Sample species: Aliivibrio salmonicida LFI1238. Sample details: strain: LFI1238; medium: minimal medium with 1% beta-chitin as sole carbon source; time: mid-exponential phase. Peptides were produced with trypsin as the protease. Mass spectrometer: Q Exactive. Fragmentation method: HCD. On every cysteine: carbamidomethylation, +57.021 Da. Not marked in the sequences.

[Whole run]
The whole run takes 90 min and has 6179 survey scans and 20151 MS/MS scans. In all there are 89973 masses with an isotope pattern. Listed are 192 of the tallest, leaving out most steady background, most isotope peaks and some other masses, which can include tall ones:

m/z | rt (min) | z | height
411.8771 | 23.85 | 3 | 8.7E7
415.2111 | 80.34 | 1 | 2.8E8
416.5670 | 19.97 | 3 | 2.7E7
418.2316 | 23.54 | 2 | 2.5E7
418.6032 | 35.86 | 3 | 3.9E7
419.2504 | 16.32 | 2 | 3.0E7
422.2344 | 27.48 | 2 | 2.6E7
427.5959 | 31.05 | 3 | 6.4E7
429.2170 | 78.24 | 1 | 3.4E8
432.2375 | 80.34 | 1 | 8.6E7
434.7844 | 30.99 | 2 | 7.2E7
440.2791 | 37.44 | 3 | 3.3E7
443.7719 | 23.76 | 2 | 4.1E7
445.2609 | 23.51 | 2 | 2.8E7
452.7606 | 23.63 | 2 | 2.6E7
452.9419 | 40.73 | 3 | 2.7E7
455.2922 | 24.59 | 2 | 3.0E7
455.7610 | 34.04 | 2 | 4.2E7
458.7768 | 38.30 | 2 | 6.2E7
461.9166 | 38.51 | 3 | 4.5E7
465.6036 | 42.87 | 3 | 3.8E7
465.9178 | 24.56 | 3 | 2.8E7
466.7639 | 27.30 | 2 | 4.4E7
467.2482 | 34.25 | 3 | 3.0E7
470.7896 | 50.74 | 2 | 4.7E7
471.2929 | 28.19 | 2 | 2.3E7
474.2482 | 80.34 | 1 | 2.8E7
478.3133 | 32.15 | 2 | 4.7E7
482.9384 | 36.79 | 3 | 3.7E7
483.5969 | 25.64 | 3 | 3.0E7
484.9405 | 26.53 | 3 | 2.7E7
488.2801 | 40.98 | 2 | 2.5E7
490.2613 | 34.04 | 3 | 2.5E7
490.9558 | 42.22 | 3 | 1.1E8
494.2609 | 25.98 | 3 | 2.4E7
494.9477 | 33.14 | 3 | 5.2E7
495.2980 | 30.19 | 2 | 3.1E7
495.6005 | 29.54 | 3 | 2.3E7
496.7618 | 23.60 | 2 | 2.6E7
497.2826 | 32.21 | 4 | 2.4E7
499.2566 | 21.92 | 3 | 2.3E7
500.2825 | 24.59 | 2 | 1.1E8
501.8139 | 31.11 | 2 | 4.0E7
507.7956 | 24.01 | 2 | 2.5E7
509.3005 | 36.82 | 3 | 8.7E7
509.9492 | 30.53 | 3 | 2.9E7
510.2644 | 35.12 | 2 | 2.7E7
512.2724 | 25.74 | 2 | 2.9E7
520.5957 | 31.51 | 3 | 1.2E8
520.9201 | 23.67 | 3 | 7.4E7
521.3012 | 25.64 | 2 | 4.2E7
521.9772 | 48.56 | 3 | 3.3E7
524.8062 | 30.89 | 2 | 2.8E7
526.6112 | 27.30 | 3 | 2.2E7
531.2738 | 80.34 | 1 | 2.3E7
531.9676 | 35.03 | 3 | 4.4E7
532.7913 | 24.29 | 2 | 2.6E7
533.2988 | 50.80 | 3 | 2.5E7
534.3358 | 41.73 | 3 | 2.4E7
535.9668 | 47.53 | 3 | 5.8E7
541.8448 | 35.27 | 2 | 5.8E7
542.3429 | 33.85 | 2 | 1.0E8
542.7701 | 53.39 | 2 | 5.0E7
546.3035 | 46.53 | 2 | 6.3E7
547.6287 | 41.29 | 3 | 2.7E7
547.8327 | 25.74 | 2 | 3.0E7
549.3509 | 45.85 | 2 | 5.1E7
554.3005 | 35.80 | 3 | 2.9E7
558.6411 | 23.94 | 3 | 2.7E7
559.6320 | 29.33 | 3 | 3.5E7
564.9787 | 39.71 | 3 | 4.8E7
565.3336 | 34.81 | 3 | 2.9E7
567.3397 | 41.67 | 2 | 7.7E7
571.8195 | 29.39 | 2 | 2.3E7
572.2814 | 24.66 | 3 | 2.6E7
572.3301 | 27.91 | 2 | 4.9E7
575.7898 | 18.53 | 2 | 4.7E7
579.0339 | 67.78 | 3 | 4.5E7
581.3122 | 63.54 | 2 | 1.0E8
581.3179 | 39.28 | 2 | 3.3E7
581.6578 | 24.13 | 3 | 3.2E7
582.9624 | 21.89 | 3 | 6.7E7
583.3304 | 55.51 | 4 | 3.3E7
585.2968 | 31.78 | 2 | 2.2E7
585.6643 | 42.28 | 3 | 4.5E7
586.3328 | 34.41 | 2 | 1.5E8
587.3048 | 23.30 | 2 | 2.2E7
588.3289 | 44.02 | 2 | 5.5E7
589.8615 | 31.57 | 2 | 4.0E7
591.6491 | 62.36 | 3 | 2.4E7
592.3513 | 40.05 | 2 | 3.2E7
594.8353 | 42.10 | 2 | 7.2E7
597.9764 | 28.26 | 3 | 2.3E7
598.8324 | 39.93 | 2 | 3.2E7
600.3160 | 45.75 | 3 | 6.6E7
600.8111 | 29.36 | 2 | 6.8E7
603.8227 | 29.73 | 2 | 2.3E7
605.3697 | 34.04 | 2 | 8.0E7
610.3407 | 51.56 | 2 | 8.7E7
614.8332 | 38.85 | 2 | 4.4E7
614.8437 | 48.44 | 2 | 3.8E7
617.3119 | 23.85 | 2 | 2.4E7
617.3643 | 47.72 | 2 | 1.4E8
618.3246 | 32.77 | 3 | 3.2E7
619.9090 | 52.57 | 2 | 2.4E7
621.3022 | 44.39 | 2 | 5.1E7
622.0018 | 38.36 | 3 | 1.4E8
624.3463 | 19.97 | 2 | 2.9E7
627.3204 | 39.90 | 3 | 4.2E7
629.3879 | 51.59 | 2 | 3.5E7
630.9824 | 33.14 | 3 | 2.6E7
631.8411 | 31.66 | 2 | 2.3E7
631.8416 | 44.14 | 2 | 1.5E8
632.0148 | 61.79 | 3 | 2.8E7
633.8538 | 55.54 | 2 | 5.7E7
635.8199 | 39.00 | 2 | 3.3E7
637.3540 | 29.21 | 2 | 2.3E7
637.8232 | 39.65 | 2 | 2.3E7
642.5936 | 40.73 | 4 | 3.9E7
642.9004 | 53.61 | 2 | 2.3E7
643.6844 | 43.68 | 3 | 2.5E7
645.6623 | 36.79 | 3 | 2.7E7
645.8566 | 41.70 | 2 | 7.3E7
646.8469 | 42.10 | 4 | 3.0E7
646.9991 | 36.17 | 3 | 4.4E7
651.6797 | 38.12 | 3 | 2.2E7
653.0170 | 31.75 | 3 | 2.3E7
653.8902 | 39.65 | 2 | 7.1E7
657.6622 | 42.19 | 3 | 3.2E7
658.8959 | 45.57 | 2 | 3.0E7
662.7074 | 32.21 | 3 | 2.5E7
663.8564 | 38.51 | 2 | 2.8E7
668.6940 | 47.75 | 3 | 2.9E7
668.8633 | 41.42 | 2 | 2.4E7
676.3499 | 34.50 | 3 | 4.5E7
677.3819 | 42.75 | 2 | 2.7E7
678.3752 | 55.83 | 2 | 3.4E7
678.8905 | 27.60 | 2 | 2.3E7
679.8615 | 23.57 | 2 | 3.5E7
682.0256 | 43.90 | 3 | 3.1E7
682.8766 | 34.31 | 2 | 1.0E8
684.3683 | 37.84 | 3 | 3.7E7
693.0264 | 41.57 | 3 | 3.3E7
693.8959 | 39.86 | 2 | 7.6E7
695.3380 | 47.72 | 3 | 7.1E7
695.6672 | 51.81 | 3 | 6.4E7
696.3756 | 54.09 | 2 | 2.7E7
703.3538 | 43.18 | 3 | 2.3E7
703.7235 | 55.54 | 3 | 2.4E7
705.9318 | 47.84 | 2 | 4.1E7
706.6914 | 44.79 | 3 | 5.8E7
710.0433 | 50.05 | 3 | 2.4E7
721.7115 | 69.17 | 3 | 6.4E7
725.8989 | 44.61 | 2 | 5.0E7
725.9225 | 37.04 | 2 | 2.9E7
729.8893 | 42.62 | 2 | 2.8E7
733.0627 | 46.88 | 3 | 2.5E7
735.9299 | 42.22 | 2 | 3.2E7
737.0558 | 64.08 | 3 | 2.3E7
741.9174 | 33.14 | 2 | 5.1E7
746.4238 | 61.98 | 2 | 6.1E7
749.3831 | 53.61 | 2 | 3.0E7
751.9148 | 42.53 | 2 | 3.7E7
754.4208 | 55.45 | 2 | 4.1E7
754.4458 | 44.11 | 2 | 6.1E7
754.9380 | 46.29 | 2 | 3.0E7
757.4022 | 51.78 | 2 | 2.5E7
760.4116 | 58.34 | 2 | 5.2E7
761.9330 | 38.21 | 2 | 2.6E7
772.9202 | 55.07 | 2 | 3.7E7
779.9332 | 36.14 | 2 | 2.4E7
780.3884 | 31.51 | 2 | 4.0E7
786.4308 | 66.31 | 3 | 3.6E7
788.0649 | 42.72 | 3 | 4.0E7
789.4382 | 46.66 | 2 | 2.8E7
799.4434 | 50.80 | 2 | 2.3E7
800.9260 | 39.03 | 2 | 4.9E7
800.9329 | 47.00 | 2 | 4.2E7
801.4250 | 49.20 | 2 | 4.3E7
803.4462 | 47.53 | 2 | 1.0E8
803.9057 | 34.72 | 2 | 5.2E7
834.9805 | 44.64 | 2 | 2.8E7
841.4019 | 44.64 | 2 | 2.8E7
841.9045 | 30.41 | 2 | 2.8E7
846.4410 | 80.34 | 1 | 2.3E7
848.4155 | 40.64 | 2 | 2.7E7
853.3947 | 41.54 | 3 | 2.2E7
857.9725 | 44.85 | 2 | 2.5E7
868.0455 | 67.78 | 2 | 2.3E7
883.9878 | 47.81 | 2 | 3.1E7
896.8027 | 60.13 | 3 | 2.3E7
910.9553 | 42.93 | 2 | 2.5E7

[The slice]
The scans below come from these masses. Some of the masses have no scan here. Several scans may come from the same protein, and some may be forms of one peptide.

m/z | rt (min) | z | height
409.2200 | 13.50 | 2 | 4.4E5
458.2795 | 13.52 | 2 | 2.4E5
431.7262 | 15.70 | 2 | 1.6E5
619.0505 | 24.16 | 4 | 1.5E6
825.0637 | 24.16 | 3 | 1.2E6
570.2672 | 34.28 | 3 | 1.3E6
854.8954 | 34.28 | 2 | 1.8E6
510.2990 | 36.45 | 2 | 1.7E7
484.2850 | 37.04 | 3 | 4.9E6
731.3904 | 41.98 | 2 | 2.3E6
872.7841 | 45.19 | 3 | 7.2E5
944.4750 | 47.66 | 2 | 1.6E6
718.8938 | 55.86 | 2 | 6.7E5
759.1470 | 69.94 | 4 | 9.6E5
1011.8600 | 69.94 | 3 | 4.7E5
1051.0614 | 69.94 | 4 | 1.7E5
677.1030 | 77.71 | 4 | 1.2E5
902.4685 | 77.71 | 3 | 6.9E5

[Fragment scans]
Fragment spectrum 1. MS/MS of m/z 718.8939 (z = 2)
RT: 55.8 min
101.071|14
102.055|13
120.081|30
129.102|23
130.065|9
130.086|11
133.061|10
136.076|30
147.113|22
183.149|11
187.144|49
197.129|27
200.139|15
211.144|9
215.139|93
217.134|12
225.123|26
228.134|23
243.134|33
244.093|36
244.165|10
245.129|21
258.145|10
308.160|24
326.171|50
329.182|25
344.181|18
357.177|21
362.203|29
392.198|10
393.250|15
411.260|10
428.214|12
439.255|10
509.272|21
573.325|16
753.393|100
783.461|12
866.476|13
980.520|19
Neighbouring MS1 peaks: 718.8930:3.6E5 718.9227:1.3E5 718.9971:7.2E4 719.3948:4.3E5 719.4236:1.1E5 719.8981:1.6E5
Proposed sequence: ELTINIPFFSQK
Certainty: 0.99
Assignments: 101.071 -> imm Q | 102.055 -> a1 | 120.081 -> imm F | 129.102 -> y1-H2O | 130.086 -> y1-NH3 | 147.113 -> y1 | 183.149 -> IP-CO internal | 200.139 -> IN-CO internal | 211.144 -> IP internal | 215.139 -> a2 | 217.134 -> PF-CO internal | 225.123 -> b2-H2O | 228.134 -> IN internal | 243.134 -> b2 | 245.129 -> PF internal | 258.145 -> y2-NH3 | 326.171 -> b3-H2O | 329.182 -> TIN internal | 344.181 -> b3 | 362.203 -> y3 | 392.198 -> PFF internal | 439.255 -> b4-H2O | 509.272 -> y4 | 753.393 -> y6 | 866.476 -> y7 | 980.520 -> y8
Probably mixed in: DQLAILPLPIESK, charge 2, m/z 718.92; its peaks: 244.093 -> b2 | 357.177 -> b3 | 428.214 -> b4 | 573.325 -> y5 | 783.461 -> y7

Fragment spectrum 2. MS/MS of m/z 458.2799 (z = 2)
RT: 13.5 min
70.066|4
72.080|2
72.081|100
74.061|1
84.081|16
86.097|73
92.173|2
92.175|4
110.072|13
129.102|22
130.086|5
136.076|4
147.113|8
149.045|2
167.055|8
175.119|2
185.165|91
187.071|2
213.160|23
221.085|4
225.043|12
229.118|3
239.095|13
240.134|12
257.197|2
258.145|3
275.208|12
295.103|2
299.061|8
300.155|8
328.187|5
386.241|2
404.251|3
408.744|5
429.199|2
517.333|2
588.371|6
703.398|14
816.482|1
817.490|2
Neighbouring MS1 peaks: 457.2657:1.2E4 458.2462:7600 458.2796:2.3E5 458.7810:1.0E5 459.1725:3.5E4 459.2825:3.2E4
Proposed sequence: VLDAIEKK
Certainty: 0.99
Assignments: 72.081 -> imm V | 84.081 -> imm K-NH3 | 86.097 -> imm L/I | 129.102 -> y1-H2O | 130.086 -> y1-NH3 | 147.113 -> y1 | 185.165 -> a2 | 187.071 -> DA internal | 213.160 -> b2 | 229.118 -> LD internal | 240.134 -> EK-H2O internal | 257.197 -> y2-H2O | 258.145 -> EK internal | 275.208 -> y2 | 300.155 -> LDA internal | 328.187 -> b3 | 386.241 -> y3-H2O | 404.251 -> y3 | 408.744 -> y7++ | 429.199 -> DAIE internal | 517.333 -> y4 | 588.371 -> y5 | 703.398 -> y6 | 816.482 -> y7 | 817.490 -> y7 iso1

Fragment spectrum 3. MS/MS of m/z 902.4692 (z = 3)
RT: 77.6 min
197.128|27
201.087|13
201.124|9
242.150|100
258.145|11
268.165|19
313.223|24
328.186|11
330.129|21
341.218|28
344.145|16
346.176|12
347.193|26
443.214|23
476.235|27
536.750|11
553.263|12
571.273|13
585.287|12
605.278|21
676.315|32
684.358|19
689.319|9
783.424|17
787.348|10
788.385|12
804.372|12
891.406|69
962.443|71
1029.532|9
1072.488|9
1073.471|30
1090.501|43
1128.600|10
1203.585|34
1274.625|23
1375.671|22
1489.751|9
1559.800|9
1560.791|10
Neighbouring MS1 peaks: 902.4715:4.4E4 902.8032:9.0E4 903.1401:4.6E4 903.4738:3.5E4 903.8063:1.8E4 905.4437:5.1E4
Proposed sequence: GALVDDIVYTVALTAIQASQAEEAEK
Certainty: 0.99
Assignments: 201.087 -> AE internal | 201.124 -> TV internal | 242.150 -> b3 | 258.145 -> y2-H2O | 313.223 -> a4 | 328.186 -> LVD internal | 330.129 -> VDD internal | 341.218 -> b4 | 344.145 -> DDI internal | 347.193 -> y3 | 443.214 -> LVDD internal | 476.235 -> y4 | 536.750 -> y10-H2O++ | 553.263 -> b6-H2O | 571.273 -> b6 | 605.278 -> y5 | 676.315 -> y6 | 684.358 -> b7 | 783.424 -> b8 | 787.348 -> y7-NH3 | 804.372 -> y7 | 891.406 -> y8 | 962.443 -> y9 | 1029.532 -> b10-H2O | 1072.488 -> y10-H2O | 1073.471 -> y10-NH3 | 1090.501 -> y10 | 1128.600 -> b11-H2O | 1203.585 -> y11 | 1274.625 -> y12 | 1375.671 -> y13 | 1559.800 -> y15 | 1560.791 -> y15 iso1

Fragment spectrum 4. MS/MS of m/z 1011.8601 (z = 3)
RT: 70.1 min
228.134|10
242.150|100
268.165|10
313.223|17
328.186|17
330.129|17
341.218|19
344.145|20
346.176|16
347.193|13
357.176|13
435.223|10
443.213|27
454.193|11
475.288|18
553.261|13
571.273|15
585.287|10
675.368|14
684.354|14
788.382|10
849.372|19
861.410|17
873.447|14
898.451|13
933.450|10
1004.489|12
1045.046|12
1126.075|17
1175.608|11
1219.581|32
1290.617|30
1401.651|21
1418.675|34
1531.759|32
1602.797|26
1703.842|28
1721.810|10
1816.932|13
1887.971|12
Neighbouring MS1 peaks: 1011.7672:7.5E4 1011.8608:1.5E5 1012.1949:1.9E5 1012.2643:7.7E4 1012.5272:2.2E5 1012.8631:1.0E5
Compared with scan 3, the neutral mass is about 328.17 Da heavier. The peaks in common include scan 3's b3, b4, b6, b7 and y3. Shifted by that mass: scan 3's y5 to 933.450 (y8 here), y6 to 1004.489 (y9 here), y8 to 1219.581 (y11 here), y9 to 1290.617 (y12 here), y10 to 1418.675 (y13 here).
Proposed sequence: GALVDDIVYTVALTAIQASQAEEAEKAEK
Certainty: 0.99
Assignments: 242.150 -> b3 | 313.223 -> a4 | 328.186 -> LVD internal | 330.129 -> VDD internal | 341.218 -> b4 | 344.145 -> DDI internal | 347.193 -> y3 | 435.223 -> YTVA internal | 443.213 -> LVDD internal | 475.288 -> y4 | 553.261 -> b6-H2O | 571.273 -> b6 | 675.368 -> y6 | 684.354 -> b7 | 933.450 -> y8 | 1004.489 -> y9 | 1126.075 -> y21++ | 1175.608 -> y22++ | 1219.581 -> y11 | 1290.617 -> y12 | 1401.651 -> y13-NH3 | 1418.675 -> y13 | 1531.759 -> y14 | 1602.797 -> y15 | 1703.842 -> y16 | 1816.932 -> y17 | 1887.971 -> y18

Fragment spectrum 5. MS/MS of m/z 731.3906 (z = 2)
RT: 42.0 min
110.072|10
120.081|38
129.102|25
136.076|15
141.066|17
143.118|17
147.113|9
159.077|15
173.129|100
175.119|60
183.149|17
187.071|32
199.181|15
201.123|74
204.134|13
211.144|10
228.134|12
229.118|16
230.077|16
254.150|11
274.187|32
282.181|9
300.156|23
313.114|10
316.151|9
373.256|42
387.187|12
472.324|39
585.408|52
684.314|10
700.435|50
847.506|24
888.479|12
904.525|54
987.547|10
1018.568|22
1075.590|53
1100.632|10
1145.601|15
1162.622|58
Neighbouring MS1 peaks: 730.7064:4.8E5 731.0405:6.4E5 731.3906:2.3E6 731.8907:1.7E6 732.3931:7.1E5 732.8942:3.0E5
Proposed sequence: ADISGNGFDIVVVR
Certainty: 0.99
Assignments: 120.081 -> imm F | 159.077 -> a2 | 173.129 -> IS-CO internal | 175.119 -> y1 | 187.071 -> b2 | 201.123 -> IS internal | 229.118 -> DI internal | 274.187 -> y2 | 300.156 -> b3 | 316.151 -> DIS internal | 373.256 -> y3 | 387.187 -> b4 | 472.324 -> y4 | 585.408 -> y5 | 700.435 -> y6 | 847.506 -> y7 | 904.525 -> y8 | 1018.568 -> y9 | 1075.590 -> y10 | 1145.601 -> y11-NH3 | 1162.622 -> y11

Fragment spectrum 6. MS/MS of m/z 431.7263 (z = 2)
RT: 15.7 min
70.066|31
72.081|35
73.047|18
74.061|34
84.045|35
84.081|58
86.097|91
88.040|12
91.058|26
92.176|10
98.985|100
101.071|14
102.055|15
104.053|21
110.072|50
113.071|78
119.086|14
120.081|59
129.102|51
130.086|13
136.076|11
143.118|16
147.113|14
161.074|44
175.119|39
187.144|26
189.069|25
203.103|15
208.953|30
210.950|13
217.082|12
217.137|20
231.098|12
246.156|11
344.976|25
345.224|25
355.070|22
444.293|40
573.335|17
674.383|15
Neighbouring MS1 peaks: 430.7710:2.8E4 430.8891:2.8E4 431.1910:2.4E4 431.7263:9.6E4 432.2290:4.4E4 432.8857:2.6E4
Proposed sequence: GMTEVVAR
Certainty: 0.99
Assignments: 72.081 -> imm V | 74.061 -> imm T | 84.045 -> imm E-H2O | 102.055 -> imm E | 104.053 -> imm M | 161.074 -> a2 | 175.119 -> y1 | 189.069 -> b2 | 246.156 -> y2 | 345.224 -> y3 | 444.293 -> y4 | 573.335 -> y5 | 674.383 -> y6

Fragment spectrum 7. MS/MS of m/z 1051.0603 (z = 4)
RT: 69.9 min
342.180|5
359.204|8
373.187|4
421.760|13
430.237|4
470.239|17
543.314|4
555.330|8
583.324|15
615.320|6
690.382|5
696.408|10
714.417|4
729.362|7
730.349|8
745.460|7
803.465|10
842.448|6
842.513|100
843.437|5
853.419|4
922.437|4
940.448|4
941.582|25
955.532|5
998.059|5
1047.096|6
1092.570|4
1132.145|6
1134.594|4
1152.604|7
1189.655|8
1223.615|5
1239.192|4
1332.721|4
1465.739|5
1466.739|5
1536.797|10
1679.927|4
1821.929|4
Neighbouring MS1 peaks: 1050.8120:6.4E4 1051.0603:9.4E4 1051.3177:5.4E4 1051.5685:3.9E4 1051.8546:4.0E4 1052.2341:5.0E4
Proposed sequence: LKDSVFLGTMMLEAGEVDGLVSGAVHTTANTIVPPFQIIK selected as M+2
Certainty: 0.90
Assignments: 342.180 -> PPF internal | 373.187 -> PFQ internal | 421.760 -> y7++ | 470.239 -> PPFQ internal | 543.314 -> b5 | 583.324 -> PPFQI internal | 690.382 -> b6 | 696.408 -> PPFQII internal | 745.460 -> y6 | 803.465 -> b7 | 842.513 -> y7 | 853.419 -> b16-NH3++ | 941.582 -> y8 | 1047.096 -> y20++ | 1092.570 -> b10 | 1132.145 -> y22++ | 1189.655 -> y23++ | 1223.615 -> b11 | 1239.192 -> y24++ | 1465.739 -> b13 | 1466.739 -> b13 iso1

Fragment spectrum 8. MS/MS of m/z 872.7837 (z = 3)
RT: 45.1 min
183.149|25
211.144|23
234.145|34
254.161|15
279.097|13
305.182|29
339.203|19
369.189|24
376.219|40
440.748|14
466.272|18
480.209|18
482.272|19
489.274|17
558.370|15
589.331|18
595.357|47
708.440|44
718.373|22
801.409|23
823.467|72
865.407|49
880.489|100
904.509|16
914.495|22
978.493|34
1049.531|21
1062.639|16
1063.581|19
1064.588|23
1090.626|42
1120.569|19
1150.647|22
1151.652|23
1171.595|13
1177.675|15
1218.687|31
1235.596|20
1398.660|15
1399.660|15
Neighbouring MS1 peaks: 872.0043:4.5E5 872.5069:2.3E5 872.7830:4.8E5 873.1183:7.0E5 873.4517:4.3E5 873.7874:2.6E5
Proposed sequence: RPDLIIDGPLQYDAAIM(+15.99)ENVAASK
Certainty: 0.99
Assignments: 183.149 -> PL-CO internal | 211.144 -> PL internal | 234.145 -> y2 | 254.161 -> b2 | 279.097 -> YD internal | 305.182 -> y3 | 339.203 -> PLQ internal | 369.189 -> b3 | 376.219 -> y4 | 440.748 -> b8++ | 482.272 -> b4 | 489.274 -> b9++ | 589.331 -> y6 | 595.357 -> b5 | 708.440 -> b6 | 718.373 -> y7 | 801.409 -> y8-CH4SO | 823.467 -> b7 | 865.407 -> y8 | 880.489 -> b8 | 914.495 -> y9-CH4SO | 978.493 -> y9 | 1049.531 -> y10 | 1090.626 -> b10 | 1120.569 -> y11 | 1171.595 -> y12-CH4SO | 1218.687 -> b11 | 1235.596 -> y12 | 1398.660 -> y13 | 1399.660 -> y13 iso1

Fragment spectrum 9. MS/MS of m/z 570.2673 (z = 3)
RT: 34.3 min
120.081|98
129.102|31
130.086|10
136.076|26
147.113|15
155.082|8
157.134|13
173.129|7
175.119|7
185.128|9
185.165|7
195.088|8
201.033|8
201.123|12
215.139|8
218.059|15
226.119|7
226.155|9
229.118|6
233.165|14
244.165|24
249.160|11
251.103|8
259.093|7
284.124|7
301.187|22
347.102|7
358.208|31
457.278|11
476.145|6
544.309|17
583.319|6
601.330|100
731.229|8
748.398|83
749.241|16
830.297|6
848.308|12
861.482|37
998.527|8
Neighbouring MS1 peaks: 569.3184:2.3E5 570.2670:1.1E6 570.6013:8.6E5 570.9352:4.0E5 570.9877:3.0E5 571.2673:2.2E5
Proposed sequence: GCEESDAVLFGSVGGPK
Certainty: 0.99
Assignments: 120.081 -> imm F | 129.102 -> y1-H2O | 130.086 -> y1-NH3 | 147.113 -> y1 | 155.082 -> GP internal | 218.059 -> b2 | 226.155 -> y2-H2O | 244.165 -> y2 | 259.093 -> EE internal | 301.187 -> y3 | 347.102 -> b3 | 358.208 -> y4 | 457.278 -> y5 | 476.145 -> b4 | 544.309 -> y6 | 583.319 -> y7-H2O | 601.330 -> y7 | 731.229 -> b7-H2O | 748.398 -> y8 | 749.241 -> b7 | 830.297 -> b8-H2O | 848.308 -> b8 | 861.482 -> y9

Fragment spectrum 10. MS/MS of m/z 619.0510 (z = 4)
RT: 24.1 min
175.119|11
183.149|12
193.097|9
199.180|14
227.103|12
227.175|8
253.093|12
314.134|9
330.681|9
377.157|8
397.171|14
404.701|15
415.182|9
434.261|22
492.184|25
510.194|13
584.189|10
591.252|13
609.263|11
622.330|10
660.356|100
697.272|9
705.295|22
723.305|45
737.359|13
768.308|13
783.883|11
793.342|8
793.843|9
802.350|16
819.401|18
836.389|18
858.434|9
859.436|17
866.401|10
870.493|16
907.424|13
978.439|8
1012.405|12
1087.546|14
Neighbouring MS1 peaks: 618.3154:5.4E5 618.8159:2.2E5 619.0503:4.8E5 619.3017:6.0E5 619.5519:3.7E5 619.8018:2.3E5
Proposed sequence: EQHDVGGIAIDNHGCPLPESTVK
Certainty: 0.90
Assignments: 227.103 -> PE internal | 253.093 -> HD internal | 314.134 -> PES internal | 330.681 -> y6++ | 377.157 -> b3-H2O | 415.182 -> PEST internal | 434.261 -> y4 | 492.184 -> b4-H2O | 510.194 -> b4 | 591.252 -> b5-H2O | 609.263 -> b5 | 660.356 -> y6 | 705.295 -> b7-H2O | 723.305 -> b7 | 783.883 -> y14++ | 793.342 -> b15-H2O++ | 793.843 -> b15-NH3++ | 802.350 -> b15++ | 819.401 -> y15++ | 836.389 -> b8 | 870.493 -> y8 | 907.424 -> b9 | 1087.546 -> y10

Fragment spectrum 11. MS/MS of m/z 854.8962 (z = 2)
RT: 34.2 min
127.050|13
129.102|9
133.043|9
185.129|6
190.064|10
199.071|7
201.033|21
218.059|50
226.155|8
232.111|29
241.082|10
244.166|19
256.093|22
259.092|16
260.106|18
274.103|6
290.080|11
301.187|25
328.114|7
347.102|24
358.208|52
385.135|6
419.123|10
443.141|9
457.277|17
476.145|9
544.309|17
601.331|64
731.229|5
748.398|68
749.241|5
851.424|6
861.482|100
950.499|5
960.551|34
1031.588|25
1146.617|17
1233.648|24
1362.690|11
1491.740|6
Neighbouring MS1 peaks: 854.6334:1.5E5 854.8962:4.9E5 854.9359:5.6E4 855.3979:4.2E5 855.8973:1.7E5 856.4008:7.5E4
Same neutral mass as scan 9, at another charge and at about the same time. The peaks in common include that scan's y2, y3, y4, y5, y6, y7, y8 and y9.
Proposed sequence: GCEESDAVLFGSVGGPK
Certainty: 0.99
Assignments: 129.102 -> y1-H2O | 133.043 -> imm C(cam) | 190.064 -> a2 | 218.059 -> b2 | 226.155 -> y2-H2O | 241.082 -> EE-H2O internal | 244.166 -> y2 | 256.093 -> SDA-H2O internal | 259.092 -> EE internal | 274.103 -> SDA internal | 290.080 -> CE internal | 301.187 -> y3 | 347.102 -> b3 | 358.208 -> y4 | 419.123 -> CEE internal | 457.277 -> y5 | 476.145 -> b4 | 544.309 -> y6 | 601.331 -> y7 | 731.229 -> b7-H2O | 748.398 -> y8 | 749.241 -> b7 | 861.482 -> y9 | 960.551 -> y10 | 1031.588 -> y11 | 1146.617 -> y12 | 1233.648 -> y13 | 1362.690 -> y14 | 1491.740 -> y15

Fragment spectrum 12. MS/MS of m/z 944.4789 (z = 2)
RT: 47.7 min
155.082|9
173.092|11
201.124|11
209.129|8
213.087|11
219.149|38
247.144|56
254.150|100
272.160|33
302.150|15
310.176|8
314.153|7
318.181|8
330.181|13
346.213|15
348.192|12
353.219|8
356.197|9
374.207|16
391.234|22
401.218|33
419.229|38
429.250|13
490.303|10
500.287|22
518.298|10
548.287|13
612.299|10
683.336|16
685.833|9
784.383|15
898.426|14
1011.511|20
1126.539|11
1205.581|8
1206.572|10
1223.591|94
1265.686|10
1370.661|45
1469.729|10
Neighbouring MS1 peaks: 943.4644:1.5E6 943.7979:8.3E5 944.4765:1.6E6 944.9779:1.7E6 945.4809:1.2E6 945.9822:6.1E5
Proposed sequence: ATVFVFPDLNTGNTTYK
Certainty: 0.99
Assignments: 155.082 -> b2-H2O | 173.092 -> b2 | 201.124 -> TV internal | 213.087 -> PD internal | 219.149 -> VF-CO internal | 247.144 -> VF internal | 254.150 -> b3-H2O | 272.160 -> b3 | 310.176 -> y2 | 330.181 -> TVF-H2O internal | 346.213 -> VFV internal | 348.192 -> TVF internal | 391.234 -> a4 | 401.218 -> b4-H2O | 419.229 -> b4 | 490.303 -> a5 | 500.287 -> b5-H2O | 518.298 -> b5 | 612.299 -> y11++ | 683.336 -> y6 | 685.833 -> y12++ | 784.383 -> y7 | 898.426 -> y8 | 1011.511 -> y9 | 1126.539 -> y10 | 1205.581 -> y11-H2O | 1206.572 -> y11-NH3 | 1223.591 -> y11 | 1370.661 -> y12 | 1469.729 -> y13

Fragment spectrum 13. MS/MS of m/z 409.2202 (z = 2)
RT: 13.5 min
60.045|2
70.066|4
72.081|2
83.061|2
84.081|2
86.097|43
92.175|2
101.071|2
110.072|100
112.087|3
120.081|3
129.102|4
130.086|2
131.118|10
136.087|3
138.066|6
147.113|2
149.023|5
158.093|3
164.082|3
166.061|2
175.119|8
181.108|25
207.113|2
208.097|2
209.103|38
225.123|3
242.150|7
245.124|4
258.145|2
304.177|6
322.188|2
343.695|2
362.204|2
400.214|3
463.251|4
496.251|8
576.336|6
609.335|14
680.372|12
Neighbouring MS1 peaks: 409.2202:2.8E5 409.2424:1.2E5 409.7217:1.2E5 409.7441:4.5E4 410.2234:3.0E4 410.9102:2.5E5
Proposed sequence: HAISFSR
Certainty: 0.99
Assignments: 60.045 -> imm S | 86.097 -> imm L/I | 110.072 -> imm H | 112.087 -> imm R-NH3 | 120.081 -> imm F | 158.093 -> y1-NH3 | 175.119 -> y1 | 181.108 -> a2 | 209.103 -> b2 | 245.124 -> y2-NH3 | 304.177 -> b3-H2O | 322.188 -> b3 | 400.214 -> precursor-H2O++ | 496.251 -> y4 | 609.335 -> y5 | 680.372 -> y6

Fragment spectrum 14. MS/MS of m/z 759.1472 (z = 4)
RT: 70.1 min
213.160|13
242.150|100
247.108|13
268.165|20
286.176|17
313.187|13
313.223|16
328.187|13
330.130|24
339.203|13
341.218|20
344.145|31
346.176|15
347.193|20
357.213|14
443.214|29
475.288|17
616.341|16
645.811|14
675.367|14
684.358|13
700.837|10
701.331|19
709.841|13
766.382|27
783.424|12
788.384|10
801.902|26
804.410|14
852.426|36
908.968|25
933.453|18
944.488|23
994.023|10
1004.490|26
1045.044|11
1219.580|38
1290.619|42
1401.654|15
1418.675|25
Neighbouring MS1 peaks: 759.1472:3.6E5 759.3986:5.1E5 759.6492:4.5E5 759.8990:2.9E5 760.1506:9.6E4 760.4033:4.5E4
Same neutral mass as scan 4, at another charge and at about the same time. Recurring here: that scan's y3, y4, y6, y8, y9, y11, y12 and y13.
Proposed sequence: GALVDDIVYTVALTAIQASQAEEAEKAEK
Certainty: 0.99
Assignments: 213.160 -> LV internal | 242.150 -> b3 | 268.165 -> ALT-H2O internal | 286.176 -> ALT internal | 313.187 -> AIQ internal | 313.223 -> a4 | 328.187 -> LVD internal | 330.130 -> VDD internal | 341.218 -> b4 | 344.145 -> DDI internal | 347.193 -> y3 | 357.213 -> ALTA internal | 443.214 -> LVDD internal | 475.288 -> y4 | 645.811 -> y12++ | 675.367 -> y6 | 684.358 -> b7 | 700.837 -> y13-H2O++ | 701.331 -> y13-NH3++ | 709.841 -> y13++ | 766.382 -> y14++ | 783.424 -> b8 | 801.902 -> y15++ | 804.410 -> y7 | 852.426 -> y16++ | 908.968 -> y17++ | 933.453 -> y8 | 944.488 -> y18++ | 994.023 -> y19++ | 1004.490 -> y9 | 1219.580 -> y11 | 1290.619 -> y12 | 1401.654 -> y13-NH3 | 1418.675 -> y13

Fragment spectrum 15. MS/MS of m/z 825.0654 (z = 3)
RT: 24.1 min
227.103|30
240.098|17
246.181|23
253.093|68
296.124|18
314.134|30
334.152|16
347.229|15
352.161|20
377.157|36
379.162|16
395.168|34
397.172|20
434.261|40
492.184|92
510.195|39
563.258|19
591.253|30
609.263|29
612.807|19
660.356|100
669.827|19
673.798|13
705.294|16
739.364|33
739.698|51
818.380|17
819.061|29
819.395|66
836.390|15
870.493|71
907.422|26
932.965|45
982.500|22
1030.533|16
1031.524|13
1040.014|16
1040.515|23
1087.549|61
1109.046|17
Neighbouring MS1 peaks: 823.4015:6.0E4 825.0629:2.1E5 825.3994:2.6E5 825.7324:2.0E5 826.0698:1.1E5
The same neutral mass as scan 10, at another charge and at about the same time. Shared peaks include that scan's b5, b8, b9, y4, y6, y8, y10 and y15++.
Proposed sequence: EQHDVGGIAIDNHGCPLPESTVK
Certainty: 0.99
Assignments: 227.103 -> PE internal | 240.098 -> b2-H2O | 246.181 -> y2 | 253.093 -> HD internal | 296.124 -> PES-H2O internal | 314.134 -> PES internal | 347.229 -> y3 | 352.161 -> HDV internal | 377.157 -> b3-H2O | 395.168 -> b3 | 434.261 -> y4 | 492.184 -> b4-H2O | 510.195 -> b4 | 591.253 -> b5-H2O | 609.263 -> b5 | 612.807 -> y11++ | 660.356 -> y6 | 669.827 -> y12++ | 705.294 -> b7-H2O | 739.364 -> y21+++ | 739.698 -> y21+++ iso1 | 818.380 -> b8-H2O | 819.061 -> precursor-H2O+++ | 819.395 -> y15++ | 836.390 -> b8 | 870.493 -> y8 | 907.422 -> b9 | 932.965 -> y18++ | 982.500 -> y19++ | 1030.533 -> y9 | 1040.014 -> y20++ | 1040.515 -> y20++ iso1 | 1087.549 -> y10

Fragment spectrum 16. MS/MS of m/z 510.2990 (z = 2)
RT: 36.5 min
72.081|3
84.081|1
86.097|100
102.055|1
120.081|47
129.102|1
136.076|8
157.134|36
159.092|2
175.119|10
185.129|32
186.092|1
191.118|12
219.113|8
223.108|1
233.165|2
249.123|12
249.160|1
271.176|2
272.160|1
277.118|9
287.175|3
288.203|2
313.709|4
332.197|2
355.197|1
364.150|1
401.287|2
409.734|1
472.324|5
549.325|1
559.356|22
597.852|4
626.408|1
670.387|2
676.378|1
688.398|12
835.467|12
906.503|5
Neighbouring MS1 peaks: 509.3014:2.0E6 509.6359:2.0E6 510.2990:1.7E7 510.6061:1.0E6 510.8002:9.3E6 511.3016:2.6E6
Proposed sequence: IAFESALLR
Certainty: 0.99
Assignments: 86.097 -> imm L/I | 102.055 -> imm E | 120.081 -> imm F | 157.134 -> a2 | 175.119 -> y1 | 185.129 -> b2 | 191.118 -> AF-CO internal | 219.113 -> AF internal | 249.123 -> FE-CO internal | 271.176 -> y2-NH3 | 272.160 -> SAL internal | 277.118 -> FE internal | 288.203 -> y2 | 332.197 -> b3 | 364.150 -> FES internal | 401.287 -> y3 | 472.324 -> y4 | 559.356 -> y5 | 670.387 -> y6-H2O | 688.398 -> y6 | 835.467 -> y7 | 906.503 -> y8

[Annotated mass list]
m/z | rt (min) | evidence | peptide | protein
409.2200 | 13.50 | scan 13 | HAISFSR | leuB
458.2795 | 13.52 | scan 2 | VLDAIEKK | leuB
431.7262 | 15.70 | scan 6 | GMTEVVAR | pta
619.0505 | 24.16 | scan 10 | EQHDVGGIAIDNHGCPLPESTVK | leuB
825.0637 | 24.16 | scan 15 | EQHDVGGIAIDNHGCPLPESTVK | leuB
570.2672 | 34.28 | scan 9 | GCEESDAVLFGSVGGPK | leuB
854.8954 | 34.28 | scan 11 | GCEESDAVLFGSVGGPK | leuB
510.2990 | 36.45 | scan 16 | IAFESALLR | leuB
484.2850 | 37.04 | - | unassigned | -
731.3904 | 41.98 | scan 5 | ADISGNGFDIVVVR | leuB
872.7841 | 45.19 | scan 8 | RPDLIIDGPLQYDAAIM(+15.99)ENVAASK | pta
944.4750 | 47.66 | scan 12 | ATVFVFPDLNTGNTTYK | pta
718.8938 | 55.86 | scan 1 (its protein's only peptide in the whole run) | ELTINIPFFSQK | ABC transporter, ATP-binding protein (B6ELP9) (rests on one peptide)
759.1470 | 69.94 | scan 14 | GALVDDIVYTVALTAIQASQAEEAEKAEK | pta
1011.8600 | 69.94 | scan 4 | GALVDDIVYTVALTAIQASQAEEAEKAEK | pta
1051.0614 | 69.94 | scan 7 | LKDSVFLGTMMLEAGEVDGLVSGAVHTTANTIVPPFQIIK selected as M+2 | pta
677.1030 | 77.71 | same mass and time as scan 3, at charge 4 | GALVDDIVYTVALTAIQASQAEEAEK | pta
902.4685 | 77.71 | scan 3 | GALVDDIVYTVALTAIQASQAEEAEK | pta

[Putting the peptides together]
- Scans 2, 5, 9, 10, 11, 13, 15 and 16: 6 peptides of 3-isopropylmalate dehydrogenase (leuB, B6ELJ9). These scans cover residues 27-81, 126-139 and 179-187 of its 363 residues.
- Scans 3, 4, 6, 7, 8, 12 and 14: 6 peptides of Phosphate acetyltransferase (pta, B6EI60). These scans cover residues 479-486, 489-528, 615-638, 648-664 and 692-720 of its 723 residues.